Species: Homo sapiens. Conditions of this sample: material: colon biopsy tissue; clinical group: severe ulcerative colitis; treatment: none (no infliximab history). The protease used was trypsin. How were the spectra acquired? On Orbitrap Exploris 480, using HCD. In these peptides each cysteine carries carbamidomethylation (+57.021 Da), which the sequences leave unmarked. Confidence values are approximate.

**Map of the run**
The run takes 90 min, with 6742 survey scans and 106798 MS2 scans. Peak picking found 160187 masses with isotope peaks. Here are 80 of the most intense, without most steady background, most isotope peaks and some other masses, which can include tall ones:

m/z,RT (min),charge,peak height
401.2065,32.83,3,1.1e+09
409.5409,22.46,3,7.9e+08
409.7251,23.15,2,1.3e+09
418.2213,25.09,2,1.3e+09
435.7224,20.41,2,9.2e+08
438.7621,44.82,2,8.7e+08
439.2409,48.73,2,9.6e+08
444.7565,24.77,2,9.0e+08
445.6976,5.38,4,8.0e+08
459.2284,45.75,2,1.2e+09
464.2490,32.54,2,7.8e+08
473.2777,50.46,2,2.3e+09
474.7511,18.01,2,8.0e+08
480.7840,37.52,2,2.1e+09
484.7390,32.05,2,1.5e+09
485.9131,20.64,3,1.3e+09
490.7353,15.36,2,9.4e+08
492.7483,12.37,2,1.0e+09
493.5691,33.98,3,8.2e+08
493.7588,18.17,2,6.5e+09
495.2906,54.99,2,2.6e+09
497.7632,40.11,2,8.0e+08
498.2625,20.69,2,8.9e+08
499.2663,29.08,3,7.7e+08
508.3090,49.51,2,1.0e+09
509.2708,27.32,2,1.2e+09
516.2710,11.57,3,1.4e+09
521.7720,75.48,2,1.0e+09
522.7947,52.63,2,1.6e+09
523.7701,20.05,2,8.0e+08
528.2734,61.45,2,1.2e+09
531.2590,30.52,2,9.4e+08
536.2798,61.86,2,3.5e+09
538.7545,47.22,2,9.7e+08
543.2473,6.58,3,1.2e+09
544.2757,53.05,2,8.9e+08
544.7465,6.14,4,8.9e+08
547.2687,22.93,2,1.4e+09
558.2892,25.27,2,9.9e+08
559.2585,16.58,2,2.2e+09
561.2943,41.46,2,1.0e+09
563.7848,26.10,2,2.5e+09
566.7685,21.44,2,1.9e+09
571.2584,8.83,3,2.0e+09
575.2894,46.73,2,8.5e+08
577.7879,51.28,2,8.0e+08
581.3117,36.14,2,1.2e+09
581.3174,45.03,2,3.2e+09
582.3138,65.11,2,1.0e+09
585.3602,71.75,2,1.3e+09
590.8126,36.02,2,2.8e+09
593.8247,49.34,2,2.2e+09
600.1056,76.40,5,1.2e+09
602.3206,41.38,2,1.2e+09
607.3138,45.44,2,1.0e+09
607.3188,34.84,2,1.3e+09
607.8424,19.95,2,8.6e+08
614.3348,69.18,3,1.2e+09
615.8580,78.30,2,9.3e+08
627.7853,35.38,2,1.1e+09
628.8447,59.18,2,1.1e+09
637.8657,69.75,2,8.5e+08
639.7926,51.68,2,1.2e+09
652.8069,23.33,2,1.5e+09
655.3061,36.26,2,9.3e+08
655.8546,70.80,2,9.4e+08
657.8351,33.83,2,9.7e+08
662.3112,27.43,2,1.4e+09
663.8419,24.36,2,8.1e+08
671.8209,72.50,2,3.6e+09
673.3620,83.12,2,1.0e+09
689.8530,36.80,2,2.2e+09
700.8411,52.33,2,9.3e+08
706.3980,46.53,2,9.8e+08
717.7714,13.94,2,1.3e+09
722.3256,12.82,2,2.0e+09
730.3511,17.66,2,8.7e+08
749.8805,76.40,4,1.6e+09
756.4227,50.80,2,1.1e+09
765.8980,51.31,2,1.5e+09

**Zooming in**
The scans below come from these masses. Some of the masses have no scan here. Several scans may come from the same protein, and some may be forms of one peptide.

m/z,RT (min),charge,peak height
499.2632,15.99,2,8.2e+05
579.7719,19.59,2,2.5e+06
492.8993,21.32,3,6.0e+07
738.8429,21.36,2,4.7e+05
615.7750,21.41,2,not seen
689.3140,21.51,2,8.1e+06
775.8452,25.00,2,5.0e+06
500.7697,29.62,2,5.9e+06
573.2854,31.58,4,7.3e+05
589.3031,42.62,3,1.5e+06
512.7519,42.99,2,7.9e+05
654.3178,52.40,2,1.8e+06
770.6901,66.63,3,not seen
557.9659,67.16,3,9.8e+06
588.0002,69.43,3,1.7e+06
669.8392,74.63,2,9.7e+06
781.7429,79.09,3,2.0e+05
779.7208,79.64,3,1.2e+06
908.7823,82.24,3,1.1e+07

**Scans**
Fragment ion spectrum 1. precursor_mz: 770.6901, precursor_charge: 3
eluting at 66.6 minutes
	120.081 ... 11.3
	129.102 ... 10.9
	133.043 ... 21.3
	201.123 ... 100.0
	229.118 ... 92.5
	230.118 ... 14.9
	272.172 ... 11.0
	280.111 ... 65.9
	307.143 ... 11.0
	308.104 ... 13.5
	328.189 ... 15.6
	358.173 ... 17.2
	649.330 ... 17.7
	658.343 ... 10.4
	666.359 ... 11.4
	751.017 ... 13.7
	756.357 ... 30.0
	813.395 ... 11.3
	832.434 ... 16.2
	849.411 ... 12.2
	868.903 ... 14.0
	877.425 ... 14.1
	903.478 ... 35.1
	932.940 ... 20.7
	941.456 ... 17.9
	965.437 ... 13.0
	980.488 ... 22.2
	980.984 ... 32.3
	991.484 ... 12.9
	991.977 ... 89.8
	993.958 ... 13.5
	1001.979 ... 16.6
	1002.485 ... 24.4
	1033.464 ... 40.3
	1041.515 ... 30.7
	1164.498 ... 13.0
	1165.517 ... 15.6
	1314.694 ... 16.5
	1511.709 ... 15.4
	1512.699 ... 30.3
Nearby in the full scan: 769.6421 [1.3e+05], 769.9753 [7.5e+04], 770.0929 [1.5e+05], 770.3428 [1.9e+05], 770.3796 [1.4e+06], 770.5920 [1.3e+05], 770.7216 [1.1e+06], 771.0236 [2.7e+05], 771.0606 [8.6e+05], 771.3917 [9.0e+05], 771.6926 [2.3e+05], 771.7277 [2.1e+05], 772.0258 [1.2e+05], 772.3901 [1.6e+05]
Hits:
  CFGGLQK(carb)VFEHDSVELNCK (confidence 0.30)
Protein: S-formylglutathione hydrolase (ESD, P10768), if the peptide is right
Marked peaks: immonium F 120.081 | y1-18 129.102 | a1 133.043 | a2 280.111 | y2 307.143 | b2 308.104 | y7 849.411 | b17-17^2+ 993.958 | y17^2+ 1001.979 | b17^2+ 1002.485

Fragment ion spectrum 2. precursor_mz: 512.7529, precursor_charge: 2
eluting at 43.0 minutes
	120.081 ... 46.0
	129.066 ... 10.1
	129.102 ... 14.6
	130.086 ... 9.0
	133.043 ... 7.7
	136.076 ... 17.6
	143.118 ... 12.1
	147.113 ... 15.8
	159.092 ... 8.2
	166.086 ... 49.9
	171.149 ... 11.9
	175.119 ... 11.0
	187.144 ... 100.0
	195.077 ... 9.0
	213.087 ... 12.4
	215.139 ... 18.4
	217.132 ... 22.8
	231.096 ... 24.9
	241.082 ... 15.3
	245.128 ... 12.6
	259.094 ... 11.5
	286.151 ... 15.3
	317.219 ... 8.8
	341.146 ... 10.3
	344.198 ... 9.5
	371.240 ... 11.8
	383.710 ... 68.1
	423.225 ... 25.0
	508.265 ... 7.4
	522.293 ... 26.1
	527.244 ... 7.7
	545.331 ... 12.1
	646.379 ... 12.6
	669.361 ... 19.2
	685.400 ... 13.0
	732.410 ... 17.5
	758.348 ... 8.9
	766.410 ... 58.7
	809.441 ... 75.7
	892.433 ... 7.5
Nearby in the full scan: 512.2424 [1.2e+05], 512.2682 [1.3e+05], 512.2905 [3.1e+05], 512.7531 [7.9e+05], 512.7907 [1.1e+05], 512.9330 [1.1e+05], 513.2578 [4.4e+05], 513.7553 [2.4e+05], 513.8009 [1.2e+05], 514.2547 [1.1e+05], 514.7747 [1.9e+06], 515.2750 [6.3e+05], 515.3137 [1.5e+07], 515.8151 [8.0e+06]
Hits:
  EEPFVFEK (confidence 0.99)
Protein: 1-phosphatidylinositol 4,5-bisphosphate phosphodiesterase beta-2 (PLCB2, Q00722)
Marked peaks: immonium F 120.081 | y1-18 129.102 | y1-17 130.086 | y1 147.113 | a2 231.096 | b2-18 241.082 | b2 259.094 | PFV internal 344.198 | y6^2+ 383.710 | y3 423.225 | y4 522.293 | y5 669.361 | y6 766.410
Probably mixed in: TIYTIDGLK (2+), giving b2 215.139 | y3 317.219 | y5 545.331 | y6 646.379 | y7 809.441

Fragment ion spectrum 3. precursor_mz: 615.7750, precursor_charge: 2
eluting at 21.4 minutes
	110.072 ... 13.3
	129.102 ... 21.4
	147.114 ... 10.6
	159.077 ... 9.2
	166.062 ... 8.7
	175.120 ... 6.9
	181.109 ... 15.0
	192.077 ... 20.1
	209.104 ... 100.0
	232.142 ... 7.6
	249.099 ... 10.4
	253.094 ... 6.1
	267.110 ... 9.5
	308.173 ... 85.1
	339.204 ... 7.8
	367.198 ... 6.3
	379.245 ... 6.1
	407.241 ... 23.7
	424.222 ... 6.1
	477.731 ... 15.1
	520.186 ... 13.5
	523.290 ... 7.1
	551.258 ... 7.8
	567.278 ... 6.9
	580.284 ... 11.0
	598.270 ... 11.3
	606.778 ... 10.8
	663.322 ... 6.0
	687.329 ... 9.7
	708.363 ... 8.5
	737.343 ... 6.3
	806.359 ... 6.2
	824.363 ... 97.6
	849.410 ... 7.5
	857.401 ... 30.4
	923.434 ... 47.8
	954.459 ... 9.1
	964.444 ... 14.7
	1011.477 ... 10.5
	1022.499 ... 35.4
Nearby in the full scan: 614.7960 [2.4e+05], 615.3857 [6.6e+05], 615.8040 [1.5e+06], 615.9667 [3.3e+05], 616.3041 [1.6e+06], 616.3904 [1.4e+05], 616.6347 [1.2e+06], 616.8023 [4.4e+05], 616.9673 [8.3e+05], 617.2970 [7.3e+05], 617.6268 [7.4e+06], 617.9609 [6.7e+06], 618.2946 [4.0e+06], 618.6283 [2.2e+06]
Hits:
  EHDSVELNCK (confidence 0.90)
Protein: S-formylglutathione hydrolase (ESD, P10768)
Marked peaks: immonium H 110.072 | y1-18 129.102 | y1 147.114 | b2-18 249.099 | b2 267.110 | y9^2+ 551.258 | parent-18^2+ 606.778 | y5 663.322 | y7 849.410 | y8 964.444

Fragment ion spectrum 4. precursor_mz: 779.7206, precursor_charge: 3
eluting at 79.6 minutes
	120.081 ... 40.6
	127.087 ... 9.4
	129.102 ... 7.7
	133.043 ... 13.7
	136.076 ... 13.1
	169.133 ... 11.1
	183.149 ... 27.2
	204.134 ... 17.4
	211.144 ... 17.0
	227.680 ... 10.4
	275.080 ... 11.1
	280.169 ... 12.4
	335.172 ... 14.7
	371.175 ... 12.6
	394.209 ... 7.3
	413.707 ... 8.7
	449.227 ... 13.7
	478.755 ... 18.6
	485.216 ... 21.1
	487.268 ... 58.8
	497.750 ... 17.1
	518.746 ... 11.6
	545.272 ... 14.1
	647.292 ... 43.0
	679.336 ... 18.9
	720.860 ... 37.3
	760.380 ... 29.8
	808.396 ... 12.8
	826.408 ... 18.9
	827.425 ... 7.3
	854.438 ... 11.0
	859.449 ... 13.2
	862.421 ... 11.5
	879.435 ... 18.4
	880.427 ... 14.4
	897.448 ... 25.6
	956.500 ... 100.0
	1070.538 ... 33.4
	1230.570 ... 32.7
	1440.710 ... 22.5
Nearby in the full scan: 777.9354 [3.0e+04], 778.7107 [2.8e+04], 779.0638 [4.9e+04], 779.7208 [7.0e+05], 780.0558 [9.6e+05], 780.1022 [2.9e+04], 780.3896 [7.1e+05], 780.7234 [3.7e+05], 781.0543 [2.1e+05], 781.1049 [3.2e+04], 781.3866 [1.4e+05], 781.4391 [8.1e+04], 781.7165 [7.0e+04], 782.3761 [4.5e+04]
Hits:
  YK(carb)SVSAFAPICNPVLCPWGK (confidence 0.50)
  (carb)-YKSVSAFAPICNPVLCPWGK (confidence 0.30)
These differ only in where the modification sits.
Protein: S-formylglutathione hydrolase (ESD, P10768), if the peptide is right
Marked peaks (top candidate): immonium F 120.081 | y1-18 129.102 | immonium C(cam) 133.043 | immonium Y 136.076 | PI-28 internal 183.149 | y2 204.134 | PI internal 211.144 | CN internal 275.080 | b2 335.172 | PIC internal 371.175 | a3 394.209 | b7^2+ 413.707 | b8^2+ 449.227 | y8^2+ 478.755 | PICN internal 485.216 | y4 487.268 | b9^2+ 497.750 | y5 647.292 | b6 679.336 | y12^2+ 720.860 | y6 760.380 | b7-18 808.396 | b7 826.408 | y7 859.449 | b8-18 879.435 | b8-17 880.427 | b8 897.448 | y8 956.500 | y9 1070.538 | y10 1230.570 | y12 1440.710

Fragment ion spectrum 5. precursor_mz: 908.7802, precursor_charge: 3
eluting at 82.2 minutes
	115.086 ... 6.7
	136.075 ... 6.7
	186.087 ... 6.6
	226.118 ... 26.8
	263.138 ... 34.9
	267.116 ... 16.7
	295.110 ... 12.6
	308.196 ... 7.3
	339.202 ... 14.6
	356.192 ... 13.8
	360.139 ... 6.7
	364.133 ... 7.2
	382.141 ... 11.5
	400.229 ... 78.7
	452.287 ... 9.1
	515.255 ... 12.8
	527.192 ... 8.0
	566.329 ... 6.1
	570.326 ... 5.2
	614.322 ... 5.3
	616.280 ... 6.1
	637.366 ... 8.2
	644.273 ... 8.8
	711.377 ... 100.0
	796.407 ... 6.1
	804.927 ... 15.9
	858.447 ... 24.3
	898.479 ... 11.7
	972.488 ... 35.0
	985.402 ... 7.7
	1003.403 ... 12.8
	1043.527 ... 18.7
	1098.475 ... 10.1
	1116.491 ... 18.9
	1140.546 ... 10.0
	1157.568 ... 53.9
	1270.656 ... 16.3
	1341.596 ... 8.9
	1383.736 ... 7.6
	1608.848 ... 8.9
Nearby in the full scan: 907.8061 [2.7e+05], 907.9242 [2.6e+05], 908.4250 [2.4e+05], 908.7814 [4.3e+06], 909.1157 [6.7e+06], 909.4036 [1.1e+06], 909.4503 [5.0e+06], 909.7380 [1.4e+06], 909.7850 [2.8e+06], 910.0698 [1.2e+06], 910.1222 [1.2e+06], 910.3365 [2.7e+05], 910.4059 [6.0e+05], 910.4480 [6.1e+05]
Hits:
  MYSYVTEELPQLINANFPVDPQR (confidence 0.99)
Protein: S-formylglutathione hydrolase (ESD, P10768)
Marked peaks: immonium Y 136.075 | NA internal 186.087 | PQ internal 226.118 | YV internal 263.138 | a2 267.116 | b2 295.110 | LPQ internal 339.202 | y6^2+ 356.192 | TEE internal 360.139 | b3-18 364.133 | b3 382.141 | y3 400.229 | LPQL internal 452.287 | y4 515.255 | b4-18 527.192 | PQLIN internal 566.329 | y5 614.322 | a5 616.280 | PQLINA internal 637.366 | b5 644.273 | y6 711.377 | y14-17^2+ 796.407 | y14^2+ 804.927 | y7 858.447 | y8 972.488 | b8-18 985.402 | b8 1003.403 | y9 1043.527 | b9-18 1098.475 | b9 1116.491 | y10-17 1140.546 | y10 1157.568 | y11 1270.656 | b11 1341.596 | y12 1383.736 | y14 1608.848

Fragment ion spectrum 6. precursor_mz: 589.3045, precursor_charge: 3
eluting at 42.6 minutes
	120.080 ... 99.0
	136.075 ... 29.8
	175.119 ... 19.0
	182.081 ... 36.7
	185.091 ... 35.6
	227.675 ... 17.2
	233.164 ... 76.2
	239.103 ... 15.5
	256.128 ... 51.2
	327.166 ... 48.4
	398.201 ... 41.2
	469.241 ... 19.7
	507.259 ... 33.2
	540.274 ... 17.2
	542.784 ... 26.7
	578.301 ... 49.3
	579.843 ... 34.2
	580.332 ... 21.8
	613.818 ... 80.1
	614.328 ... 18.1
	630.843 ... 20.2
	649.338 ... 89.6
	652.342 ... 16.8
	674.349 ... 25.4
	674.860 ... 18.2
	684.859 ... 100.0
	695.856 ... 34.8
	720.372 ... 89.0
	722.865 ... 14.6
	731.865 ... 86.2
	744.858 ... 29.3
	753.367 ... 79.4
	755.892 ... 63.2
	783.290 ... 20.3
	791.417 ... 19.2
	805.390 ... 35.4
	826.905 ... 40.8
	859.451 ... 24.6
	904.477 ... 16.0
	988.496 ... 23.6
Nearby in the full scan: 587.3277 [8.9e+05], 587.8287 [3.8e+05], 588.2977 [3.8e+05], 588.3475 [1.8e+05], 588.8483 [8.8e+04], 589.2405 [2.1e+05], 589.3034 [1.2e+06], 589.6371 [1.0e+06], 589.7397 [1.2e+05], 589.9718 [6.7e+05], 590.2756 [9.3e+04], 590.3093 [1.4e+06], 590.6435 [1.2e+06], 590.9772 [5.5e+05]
Hits:
  LFDSTTLEHQK(carb)TFR (confidence 0.85)
Protein: Eukaryotic translation initiation factor 3 subunit I (EIF3I, Q13347)
Marked peaks: immonium F 120.080 | y1 175.119 | a2 233.164 | y8-17^2+ 542.784 | y10^2+ 652.342 | y11^2+ 695.856 | b12^2+ 722.865 | y12-17^2+ 744.858 | y12^2+ 753.367 | y13^2+ 826.905 | y6 859.451 | y7 988.496

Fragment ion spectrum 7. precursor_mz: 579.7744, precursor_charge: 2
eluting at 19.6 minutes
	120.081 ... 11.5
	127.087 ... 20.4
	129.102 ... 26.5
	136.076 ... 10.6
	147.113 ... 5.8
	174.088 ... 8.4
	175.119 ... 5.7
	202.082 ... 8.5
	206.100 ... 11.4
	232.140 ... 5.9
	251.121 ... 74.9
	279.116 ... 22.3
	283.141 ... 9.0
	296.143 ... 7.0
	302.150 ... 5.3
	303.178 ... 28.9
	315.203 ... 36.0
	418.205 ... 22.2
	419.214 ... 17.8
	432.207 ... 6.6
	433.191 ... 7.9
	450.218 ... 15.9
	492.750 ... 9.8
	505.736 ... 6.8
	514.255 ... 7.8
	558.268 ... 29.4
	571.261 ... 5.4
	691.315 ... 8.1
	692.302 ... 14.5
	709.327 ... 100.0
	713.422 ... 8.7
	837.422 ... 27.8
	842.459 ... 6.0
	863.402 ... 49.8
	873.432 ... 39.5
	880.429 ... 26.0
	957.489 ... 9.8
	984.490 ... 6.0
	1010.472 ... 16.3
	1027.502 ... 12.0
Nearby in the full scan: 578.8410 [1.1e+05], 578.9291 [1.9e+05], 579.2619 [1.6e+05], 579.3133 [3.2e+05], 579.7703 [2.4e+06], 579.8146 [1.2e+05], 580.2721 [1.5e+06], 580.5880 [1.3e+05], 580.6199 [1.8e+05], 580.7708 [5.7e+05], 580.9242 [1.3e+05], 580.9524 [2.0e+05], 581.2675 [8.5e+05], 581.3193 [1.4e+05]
Hits:
  MFK(carb)QYDAGR (confidence 0.85)
  (carb)-MFKQYDAGR (confidence 0.05)
These differ only in where the modification sits.
Protein: EF-hand domain-containing protein D2 (EFHD2, Q96C19)
Marked peaks (top candidate): immonium F 120.081 | immonium Y 136.076 | y1 175.119 | y2 232.140 | a2 251.121 | b2 279.116 | y3 303.178 | y4 418.205 | b3-18 432.207 | b3-17 433.191 | b3 450.218 | y8-17^2+ 505.736 | y8^2+ 514.255 | parent-17^2+ 571.261 | y6-18 691.315 | y6-17 692.302 | y6 709.327 | y7-17 863.402 | y7 880.429 | y8-17 1010.472 | y8 1027.502

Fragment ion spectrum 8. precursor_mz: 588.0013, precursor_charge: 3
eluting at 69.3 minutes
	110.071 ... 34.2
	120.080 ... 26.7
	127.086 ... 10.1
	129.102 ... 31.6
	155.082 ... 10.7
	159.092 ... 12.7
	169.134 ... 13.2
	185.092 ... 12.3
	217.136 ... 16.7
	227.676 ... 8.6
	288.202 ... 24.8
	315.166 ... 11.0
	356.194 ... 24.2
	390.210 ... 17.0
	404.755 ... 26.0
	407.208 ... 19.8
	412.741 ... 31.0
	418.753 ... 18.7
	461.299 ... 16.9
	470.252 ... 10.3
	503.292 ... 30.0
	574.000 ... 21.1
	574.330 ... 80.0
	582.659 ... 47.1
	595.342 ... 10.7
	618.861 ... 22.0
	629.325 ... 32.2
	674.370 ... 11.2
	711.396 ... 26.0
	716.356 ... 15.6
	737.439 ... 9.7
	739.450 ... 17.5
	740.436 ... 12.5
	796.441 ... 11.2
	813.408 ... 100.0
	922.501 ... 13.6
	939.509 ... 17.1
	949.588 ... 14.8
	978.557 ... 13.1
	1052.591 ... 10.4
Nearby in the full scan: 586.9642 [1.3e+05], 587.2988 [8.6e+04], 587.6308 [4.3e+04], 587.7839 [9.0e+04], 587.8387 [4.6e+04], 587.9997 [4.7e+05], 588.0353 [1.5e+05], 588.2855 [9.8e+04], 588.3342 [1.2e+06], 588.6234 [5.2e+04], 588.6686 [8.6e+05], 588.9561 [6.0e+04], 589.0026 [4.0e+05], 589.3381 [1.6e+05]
Hits:
  FPLKPGVPLPSPEDLR (confidence 0.90)
Protein: 1-phosphatidylinositol 4,5-bisphosphate phosphodiesterase beta-2 (PLCB2, Q00722)
Marked peaks: immonium F 120.080 | a2 217.136 | y2 288.202 | y5^2+ 315.166 | y7^2+ 407.208 | b8^2+ 418.753 | y5 629.325 | y6 716.356 | b7 739.450 | y7 813.408 | b9 949.588

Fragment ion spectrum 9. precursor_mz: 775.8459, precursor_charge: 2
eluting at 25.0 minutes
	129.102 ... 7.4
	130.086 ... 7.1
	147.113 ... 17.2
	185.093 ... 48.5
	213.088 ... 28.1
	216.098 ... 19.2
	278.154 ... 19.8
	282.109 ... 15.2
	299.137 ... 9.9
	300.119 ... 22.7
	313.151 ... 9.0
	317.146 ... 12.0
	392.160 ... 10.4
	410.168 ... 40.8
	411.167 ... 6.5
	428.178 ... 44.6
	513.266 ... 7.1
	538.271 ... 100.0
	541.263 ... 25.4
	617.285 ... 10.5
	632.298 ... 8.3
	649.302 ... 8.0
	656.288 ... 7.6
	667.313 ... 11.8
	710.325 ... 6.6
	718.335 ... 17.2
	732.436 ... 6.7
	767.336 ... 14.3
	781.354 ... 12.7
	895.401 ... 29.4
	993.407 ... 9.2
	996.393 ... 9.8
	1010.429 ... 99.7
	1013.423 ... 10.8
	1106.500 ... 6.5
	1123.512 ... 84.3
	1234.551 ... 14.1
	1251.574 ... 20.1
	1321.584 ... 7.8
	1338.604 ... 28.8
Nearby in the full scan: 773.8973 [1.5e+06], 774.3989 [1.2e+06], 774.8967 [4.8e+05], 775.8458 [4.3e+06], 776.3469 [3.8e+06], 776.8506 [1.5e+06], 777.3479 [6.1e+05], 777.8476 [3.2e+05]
Hits:
  DPSQIDNNEPYMK (confidence 0.99)
Protein: Eukaryotic translation initiation factor 3 subunit I (EIF3I, Q13347)
Marked peaks: y1-18 129.102 | y1-17 130.086 | y1 147.113 | a2 185.093 | b2 213.088 | SQ internal 216.098 | y2 278.154 | b3-18 282.109 | b3 300.119 | PSQ internal 313.151 | b4-18 410.168 | b4 428.178 | a5 513.266 | y4 538.271 | b5 541.263 | y10-18^2+ 617.285 | y5-18 649.302 | b6 656.288 | y5 667.313 | y12^2+ 718.335 | parent-17^2+ 767.336 | y6 781.354 | y7 895.401 | y8-17 993.407 | b9-17 996.393 | y8 1010.429 | b9 1013.423 | y9 1123.512 | y10-17 1234.551 | y10 1251.574 | y11-17 1321.584 | y11 1338.604

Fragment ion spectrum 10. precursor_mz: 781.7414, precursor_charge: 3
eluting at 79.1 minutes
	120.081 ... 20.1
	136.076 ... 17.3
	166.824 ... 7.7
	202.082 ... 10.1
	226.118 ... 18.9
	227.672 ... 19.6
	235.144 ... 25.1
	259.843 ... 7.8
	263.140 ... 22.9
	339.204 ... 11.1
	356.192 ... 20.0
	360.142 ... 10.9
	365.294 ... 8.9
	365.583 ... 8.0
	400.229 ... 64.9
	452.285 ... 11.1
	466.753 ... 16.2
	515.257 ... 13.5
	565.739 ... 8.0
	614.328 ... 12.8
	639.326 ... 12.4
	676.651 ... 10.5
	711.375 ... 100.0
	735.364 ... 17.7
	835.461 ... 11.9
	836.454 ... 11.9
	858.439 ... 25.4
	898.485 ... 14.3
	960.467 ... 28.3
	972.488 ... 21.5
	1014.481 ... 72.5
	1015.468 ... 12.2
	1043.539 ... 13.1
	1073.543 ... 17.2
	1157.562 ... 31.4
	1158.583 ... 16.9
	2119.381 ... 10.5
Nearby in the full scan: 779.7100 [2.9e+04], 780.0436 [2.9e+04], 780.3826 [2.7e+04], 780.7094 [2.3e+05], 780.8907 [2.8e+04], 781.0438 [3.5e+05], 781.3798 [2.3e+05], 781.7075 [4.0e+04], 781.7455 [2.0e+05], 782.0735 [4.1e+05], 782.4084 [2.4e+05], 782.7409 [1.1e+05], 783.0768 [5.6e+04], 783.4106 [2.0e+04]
Against scan 5, the neutral mass is about 381.12 Da lighter. The peaks in common include that scan's y4, y5, y6, y6^2+, y7, y8, y9 and y10. Shifted by that mass: scan 5's b9 to 735.364 (b6 here), b11 to 960.467 (b8 here).
Hits:
  YVTEELPQLINANFPVDPQR (confidence 0.99)
Protein: S-formylglutathione hydrolase (ESD, P10768)
Marked peaks: immonium F 120.081 | immonium Y 136.076 | PQ internal 226.118 | a2 235.144 | b2 263.140 | LPQ internal 339.204 | y6^2+ 356.192 | TEE internal 360.142 | y3 400.229 | LPQL internal 452.285 | y4 515.257 | y5 614.328 | y6 711.375 | b6 735.364 | y7 858.439 | b8 960.467 | y8 972.488 | y9 1043.539 | b9 1073.543 | y10 1157.562

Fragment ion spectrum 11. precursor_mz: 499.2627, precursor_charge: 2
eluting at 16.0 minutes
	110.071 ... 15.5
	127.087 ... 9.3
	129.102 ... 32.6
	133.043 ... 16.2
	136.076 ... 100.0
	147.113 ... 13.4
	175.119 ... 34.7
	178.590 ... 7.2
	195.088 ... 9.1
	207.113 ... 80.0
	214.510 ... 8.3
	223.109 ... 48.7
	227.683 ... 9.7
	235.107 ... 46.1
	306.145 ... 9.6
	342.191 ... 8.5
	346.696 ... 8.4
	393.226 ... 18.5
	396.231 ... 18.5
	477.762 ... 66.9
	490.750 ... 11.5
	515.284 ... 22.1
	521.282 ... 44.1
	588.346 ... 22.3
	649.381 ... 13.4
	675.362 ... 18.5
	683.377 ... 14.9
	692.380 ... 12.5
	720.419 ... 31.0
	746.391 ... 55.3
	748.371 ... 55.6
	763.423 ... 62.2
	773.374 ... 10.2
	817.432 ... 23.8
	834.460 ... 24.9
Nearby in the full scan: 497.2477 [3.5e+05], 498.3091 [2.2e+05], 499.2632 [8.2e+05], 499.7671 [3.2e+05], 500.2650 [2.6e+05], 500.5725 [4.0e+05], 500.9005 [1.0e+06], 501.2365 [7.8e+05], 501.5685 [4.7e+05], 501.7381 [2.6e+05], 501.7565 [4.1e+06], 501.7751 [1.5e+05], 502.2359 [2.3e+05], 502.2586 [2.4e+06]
Hits:
  YAAK(carb)QFAR (confidence 0.90)
Protein: Large ribosomal subunit protein mL64 (GADD45GIP1, Q8TAE8)
Marked peaks: immonium Y 136.076 | y1 175.119 | a2 207.113 | b2 235.107 | b3 306.145 | y5^2+ 346.696 | y3 393.226 | parent-17^2+ 490.750 | y4 521.282 | y5-17 675.362 | y5 692.380 | y6-17 746.391 | y6 763.423 | y7-17 817.432 | y7 834.460

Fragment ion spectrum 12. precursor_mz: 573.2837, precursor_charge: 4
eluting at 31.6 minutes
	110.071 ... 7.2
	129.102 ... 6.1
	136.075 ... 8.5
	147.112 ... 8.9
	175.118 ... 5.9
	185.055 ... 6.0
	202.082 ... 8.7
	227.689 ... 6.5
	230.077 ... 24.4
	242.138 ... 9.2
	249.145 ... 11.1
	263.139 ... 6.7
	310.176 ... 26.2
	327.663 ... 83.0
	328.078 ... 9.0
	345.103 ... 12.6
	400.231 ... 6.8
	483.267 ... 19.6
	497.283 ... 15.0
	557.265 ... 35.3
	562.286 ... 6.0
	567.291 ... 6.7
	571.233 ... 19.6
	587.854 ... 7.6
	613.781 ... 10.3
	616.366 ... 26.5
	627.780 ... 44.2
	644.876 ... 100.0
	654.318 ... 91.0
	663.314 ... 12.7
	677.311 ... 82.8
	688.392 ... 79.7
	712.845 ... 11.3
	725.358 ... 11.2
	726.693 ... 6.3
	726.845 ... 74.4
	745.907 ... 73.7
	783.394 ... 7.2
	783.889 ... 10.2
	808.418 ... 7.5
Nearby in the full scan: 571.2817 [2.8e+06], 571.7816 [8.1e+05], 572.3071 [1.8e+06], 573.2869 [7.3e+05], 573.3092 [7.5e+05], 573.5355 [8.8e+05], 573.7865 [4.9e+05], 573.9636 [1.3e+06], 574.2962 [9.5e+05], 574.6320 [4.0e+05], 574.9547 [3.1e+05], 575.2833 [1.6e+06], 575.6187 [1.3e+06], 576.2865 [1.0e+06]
Hits:
  SGYHQSASEHGLVVIAPDT(-h2o)SPR (confidence 0.15)
  SGYHQSASEHGLVVIAPD(-h2o)TSPR (confidence 0.15)
  SGYHQSASEHGLVVIAPDTS(-h2o)PR (confidence 0.10)
These differ only in where the modification sits.
Protein: S-formylglutathione hydrolase (ESD, P10768), if the peptide is right
Marked peaks (top candidate): immonium H 110.071 | immonium Y 136.075 | y1 175.118 | y6^2+ 327.663 | y5 557.265 | b11^2+ 571.233 | b12^2+ 627.780 | y6 654.318 | b13^2+ 677.311 | y7 725.358 | b14^2+ 726.845 | b15^2+ 783.394 | b15^2+ 13C 783.889

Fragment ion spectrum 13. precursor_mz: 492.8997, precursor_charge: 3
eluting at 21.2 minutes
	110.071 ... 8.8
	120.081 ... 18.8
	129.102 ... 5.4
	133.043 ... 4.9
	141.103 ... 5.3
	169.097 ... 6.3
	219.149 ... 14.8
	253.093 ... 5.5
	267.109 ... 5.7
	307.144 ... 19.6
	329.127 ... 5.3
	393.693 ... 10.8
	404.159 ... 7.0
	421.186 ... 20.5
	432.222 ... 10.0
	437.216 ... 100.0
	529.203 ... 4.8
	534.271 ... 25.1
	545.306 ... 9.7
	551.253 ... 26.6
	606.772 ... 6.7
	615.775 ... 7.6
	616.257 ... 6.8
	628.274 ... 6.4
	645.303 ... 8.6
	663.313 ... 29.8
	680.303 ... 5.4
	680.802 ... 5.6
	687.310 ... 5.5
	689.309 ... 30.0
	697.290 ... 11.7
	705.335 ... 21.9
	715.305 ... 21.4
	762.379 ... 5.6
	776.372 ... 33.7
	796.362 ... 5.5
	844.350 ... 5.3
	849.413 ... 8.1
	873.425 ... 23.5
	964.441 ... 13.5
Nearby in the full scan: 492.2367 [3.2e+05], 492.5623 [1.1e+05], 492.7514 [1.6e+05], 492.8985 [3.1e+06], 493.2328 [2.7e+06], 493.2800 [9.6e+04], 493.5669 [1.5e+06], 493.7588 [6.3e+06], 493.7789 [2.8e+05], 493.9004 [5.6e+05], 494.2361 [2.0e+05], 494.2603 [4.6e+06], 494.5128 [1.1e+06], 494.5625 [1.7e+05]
Against scan 3, this peptide measures about 246.14 Da heavier. Recurring here: that scan's y5, y7, y8 and y9^2+.
Hits:
  VFEHDSVELNCK (confidence 0.99)
Protein: S-formylglutathione hydrolase (ESD, P10768)
Marked peaks: immonium H 110.071 | immonium F 120.081 | y1-18 129.102 | immonium C(cam) 133.043 | a2 219.149 | HD internal 253.093 | EH internal 267.109 | y2 307.144 | y3-17 404.159 | y3 421.186 | FEHD internal 529.203 | y4 534.271 | y9^2+ 551.253 | y10-18^2+ 606.772 | y10^2+ 615.775 | b5 628.274 | y5-18 645.303 | y5 663.313 | y11-18^2+ 680.303 | y11-17^2+ 680.802 | a6 687.310 | y11^2+ 689.309 | b6-18 697.290 | b6 715.305 | y6 762.379 | b7-18 796.362 | y7 849.413 | y8 964.441
Probably mixed in: IPACIAGER (2+), giving y4 432.222 | y5 545.306 | y6 705.335 | y7 776.372 | y8 873.425

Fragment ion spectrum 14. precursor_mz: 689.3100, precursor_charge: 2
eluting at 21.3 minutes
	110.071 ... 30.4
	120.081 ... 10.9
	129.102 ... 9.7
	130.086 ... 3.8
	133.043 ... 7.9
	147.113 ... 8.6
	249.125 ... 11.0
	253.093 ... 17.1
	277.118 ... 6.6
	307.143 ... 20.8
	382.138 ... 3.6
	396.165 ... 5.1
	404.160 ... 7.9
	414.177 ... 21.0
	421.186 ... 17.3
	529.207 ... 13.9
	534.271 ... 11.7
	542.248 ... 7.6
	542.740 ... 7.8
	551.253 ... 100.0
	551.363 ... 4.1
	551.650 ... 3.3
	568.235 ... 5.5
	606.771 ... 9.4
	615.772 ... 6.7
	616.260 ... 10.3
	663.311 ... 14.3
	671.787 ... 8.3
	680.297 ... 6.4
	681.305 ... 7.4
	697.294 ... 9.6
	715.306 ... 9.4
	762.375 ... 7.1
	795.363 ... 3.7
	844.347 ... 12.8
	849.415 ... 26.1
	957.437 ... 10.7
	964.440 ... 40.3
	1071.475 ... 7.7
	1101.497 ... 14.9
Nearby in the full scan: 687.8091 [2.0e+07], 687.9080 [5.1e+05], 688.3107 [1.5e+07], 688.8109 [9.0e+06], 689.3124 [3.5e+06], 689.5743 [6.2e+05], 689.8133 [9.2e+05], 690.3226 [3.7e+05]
Relative to scan 13, the neutral mass is about 99.07 Da lighter. The peaks in common include scan 13's y3, y4, y5, y6, y7, y8, y9^2+ and y10^2+. Shifted by that mass: scan 13's b5 to 529.207 (b4 here).
Hits:
  FEHDSVELNCK (confidence 0.99)
Protein: S-formylglutathione hydrolase (ESD, P10768)
Marked peaks: immonium H 110.071 | immonium F 120.081 | y1-18 129.102 | y1-17 130.086 | immonium C(cam) 133.043 | y1 147.113 | a2 249.125 | HD internal 253.093 | b2 277.118 | y2 307.143 | EHD internal 382.138 | b3-18 396.165 | y3-17 404.160 | b3 414.177 | y3 421.186 | b4 529.207 | y4 534.271 | y9-18^2+ 542.248 | y9-17^2+ 542.740 | y9^2+ 551.253 | y10-18^2+ 606.771 | y10^2+ 615.772 | b10^2+ 616.260 | y5 663.311 | parent-18^2+ 680.297 | b6-18 697.294 | b6 715.306 | y6 762.375 | b7 844.347 | y7 849.415 | b8 957.437 | y8 964.440 | b9 1071.475 | y9 1101.497

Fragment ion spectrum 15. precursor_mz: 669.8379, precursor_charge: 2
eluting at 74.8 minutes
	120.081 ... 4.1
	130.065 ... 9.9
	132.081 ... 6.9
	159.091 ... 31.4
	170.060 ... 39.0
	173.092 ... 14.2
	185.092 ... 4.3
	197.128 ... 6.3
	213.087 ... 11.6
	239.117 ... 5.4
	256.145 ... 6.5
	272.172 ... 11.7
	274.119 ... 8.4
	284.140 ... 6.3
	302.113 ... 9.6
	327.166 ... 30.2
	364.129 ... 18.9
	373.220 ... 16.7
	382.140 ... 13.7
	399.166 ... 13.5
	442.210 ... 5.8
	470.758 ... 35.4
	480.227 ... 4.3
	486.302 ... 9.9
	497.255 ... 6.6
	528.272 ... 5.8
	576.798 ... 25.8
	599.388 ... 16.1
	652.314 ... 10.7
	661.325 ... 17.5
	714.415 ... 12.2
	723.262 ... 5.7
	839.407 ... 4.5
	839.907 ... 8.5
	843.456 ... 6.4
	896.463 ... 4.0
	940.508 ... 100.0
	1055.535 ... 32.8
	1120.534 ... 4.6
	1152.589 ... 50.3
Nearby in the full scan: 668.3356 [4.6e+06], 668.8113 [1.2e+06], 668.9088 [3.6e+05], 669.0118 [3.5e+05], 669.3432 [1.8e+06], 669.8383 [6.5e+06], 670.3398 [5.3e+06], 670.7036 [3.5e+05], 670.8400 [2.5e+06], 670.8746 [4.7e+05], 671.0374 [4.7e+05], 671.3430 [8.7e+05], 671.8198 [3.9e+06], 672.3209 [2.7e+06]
Hits:
  WPDPEDLLTPR (confidence 0.99)
Protein: Large ribosomal subunit protein mL64 (GADD45GIP1, Q8TAE8)
Marked peaks: immonium W 159.091 | PD-28 internal 185.092 | PD internal 213.087 | a2 256.145 | y2 272.172 | b2 284.140 | y3 373.220 | b3 399.166 | y8^2+ 470.758 | y4 486.302 | y9^2+ 528.272 | y10^2+ 576.798 | y5 599.388 | parent-17^2+ 661.325 | y6 714.415 | y7 843.456 | y8 940.508 | y9 1055.535 | y10 1152.589

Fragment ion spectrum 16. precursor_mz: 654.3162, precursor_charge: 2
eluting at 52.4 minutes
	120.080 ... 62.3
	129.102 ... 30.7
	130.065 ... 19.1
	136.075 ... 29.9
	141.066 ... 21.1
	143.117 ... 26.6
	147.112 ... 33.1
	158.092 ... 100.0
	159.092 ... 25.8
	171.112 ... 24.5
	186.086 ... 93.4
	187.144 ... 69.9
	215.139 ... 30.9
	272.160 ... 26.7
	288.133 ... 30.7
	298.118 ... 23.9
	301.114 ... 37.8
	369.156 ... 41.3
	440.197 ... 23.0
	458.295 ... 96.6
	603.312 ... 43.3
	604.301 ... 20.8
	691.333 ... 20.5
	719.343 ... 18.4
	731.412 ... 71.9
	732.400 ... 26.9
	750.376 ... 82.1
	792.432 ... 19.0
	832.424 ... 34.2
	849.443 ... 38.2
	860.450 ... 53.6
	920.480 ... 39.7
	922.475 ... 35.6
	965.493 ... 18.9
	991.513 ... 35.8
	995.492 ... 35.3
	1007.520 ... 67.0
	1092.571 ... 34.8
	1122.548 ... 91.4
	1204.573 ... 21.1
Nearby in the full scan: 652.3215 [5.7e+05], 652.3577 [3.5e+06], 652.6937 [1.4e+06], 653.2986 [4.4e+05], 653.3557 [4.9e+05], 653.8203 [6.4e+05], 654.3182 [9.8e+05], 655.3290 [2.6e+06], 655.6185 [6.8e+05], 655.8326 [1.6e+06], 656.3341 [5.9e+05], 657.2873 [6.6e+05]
Hits:
  NADFECLPTLK (confidence 0.99)
Protein: Transmembrane protein 154 (TMEM154, Q6P9G4)
Marked peaks: immonium F 120.080 | y1-18 129.102 | y1 147.112 | a2 158.092 | b2 186.086 | TL-28 internal 187.144 | TL internal 215.139 | b3 301.114 | y4 458.295 | y6 731.412 | y7 860.450 | y8 1007.520 | y9 1122.548

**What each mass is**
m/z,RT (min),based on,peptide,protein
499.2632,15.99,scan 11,YAAK(carb)QFAR,GADD45GIP1
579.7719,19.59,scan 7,MFK(carb)QYDAGR (site uncertain),EFHD2
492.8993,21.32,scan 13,VFEHDSVELNCK,ESD
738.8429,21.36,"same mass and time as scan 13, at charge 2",VFEHDSVELNCK,ESD
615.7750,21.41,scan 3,EHDSVELNCK,ESD
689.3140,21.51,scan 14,FEHDSVELNCK,ESD
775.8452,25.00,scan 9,DPSQIDNNEPYMK,EIF3I
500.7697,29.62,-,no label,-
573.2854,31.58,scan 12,SGYHQSASEHGLVVIAPDT(-h2o)SPR (only a guess),"ESD, if the peptide is right"
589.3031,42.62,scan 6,LFDSTTLEHQK(carb)TFR,EIF3I
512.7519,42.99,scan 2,EEPFVFEK,PLCB2
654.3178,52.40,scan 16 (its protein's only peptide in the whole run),NADFECLPTLK,TMEM154 (rests on one peptide)
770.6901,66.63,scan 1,CFGGLQK(carb)VFEHDSVELNCK (only a guess),"ESD, if the peptide is right"
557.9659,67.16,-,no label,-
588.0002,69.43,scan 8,FPLKPGVPLPSPEDLR,PLCB2
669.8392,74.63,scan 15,WPDPEDLLTPR,GADD45GIP1
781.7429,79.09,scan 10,YVTEELPQLINANFPVDPQR,ESD
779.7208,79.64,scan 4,YK(carb)SVSAFAPICNPVLCPWGK (only a guess),"ESD, if the peptide is right"
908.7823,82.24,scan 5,MYSYVTEELPQLINANFPVDPQR,ESD

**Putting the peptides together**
- Scans 2 and 8: 2 peptides of 1-phosphatidylinositol 4,5-bisphosphate phosphodiesterase beta-2 (PLCB2, Q00722). These scans cover residues 440-455 and 735-742 of its 1185 residues.
- Scans 3, 5, 10, 13 and 14: 5 peptides of S-formylglutathione hydrolase (ESD, P10768). These scans cover residues 18-29 and 120-142 of its 282 residues. Scans 1, 4 and 12 may belong here too.
- Scans 6 and 9: 2 peptides of Eukaryotic translation initiation factor 3 subunit I (EIF3I, Q13347). These scans cover residues 129-141 and 214-227 of its 325 residues.
- Scans 11 and 15: 2 peptides of Large ribosomal subunit protein mL64 (GADD45GIP1, Q8TAE8). These scans cover residues 39-49 and 56-63 of its 222 residues.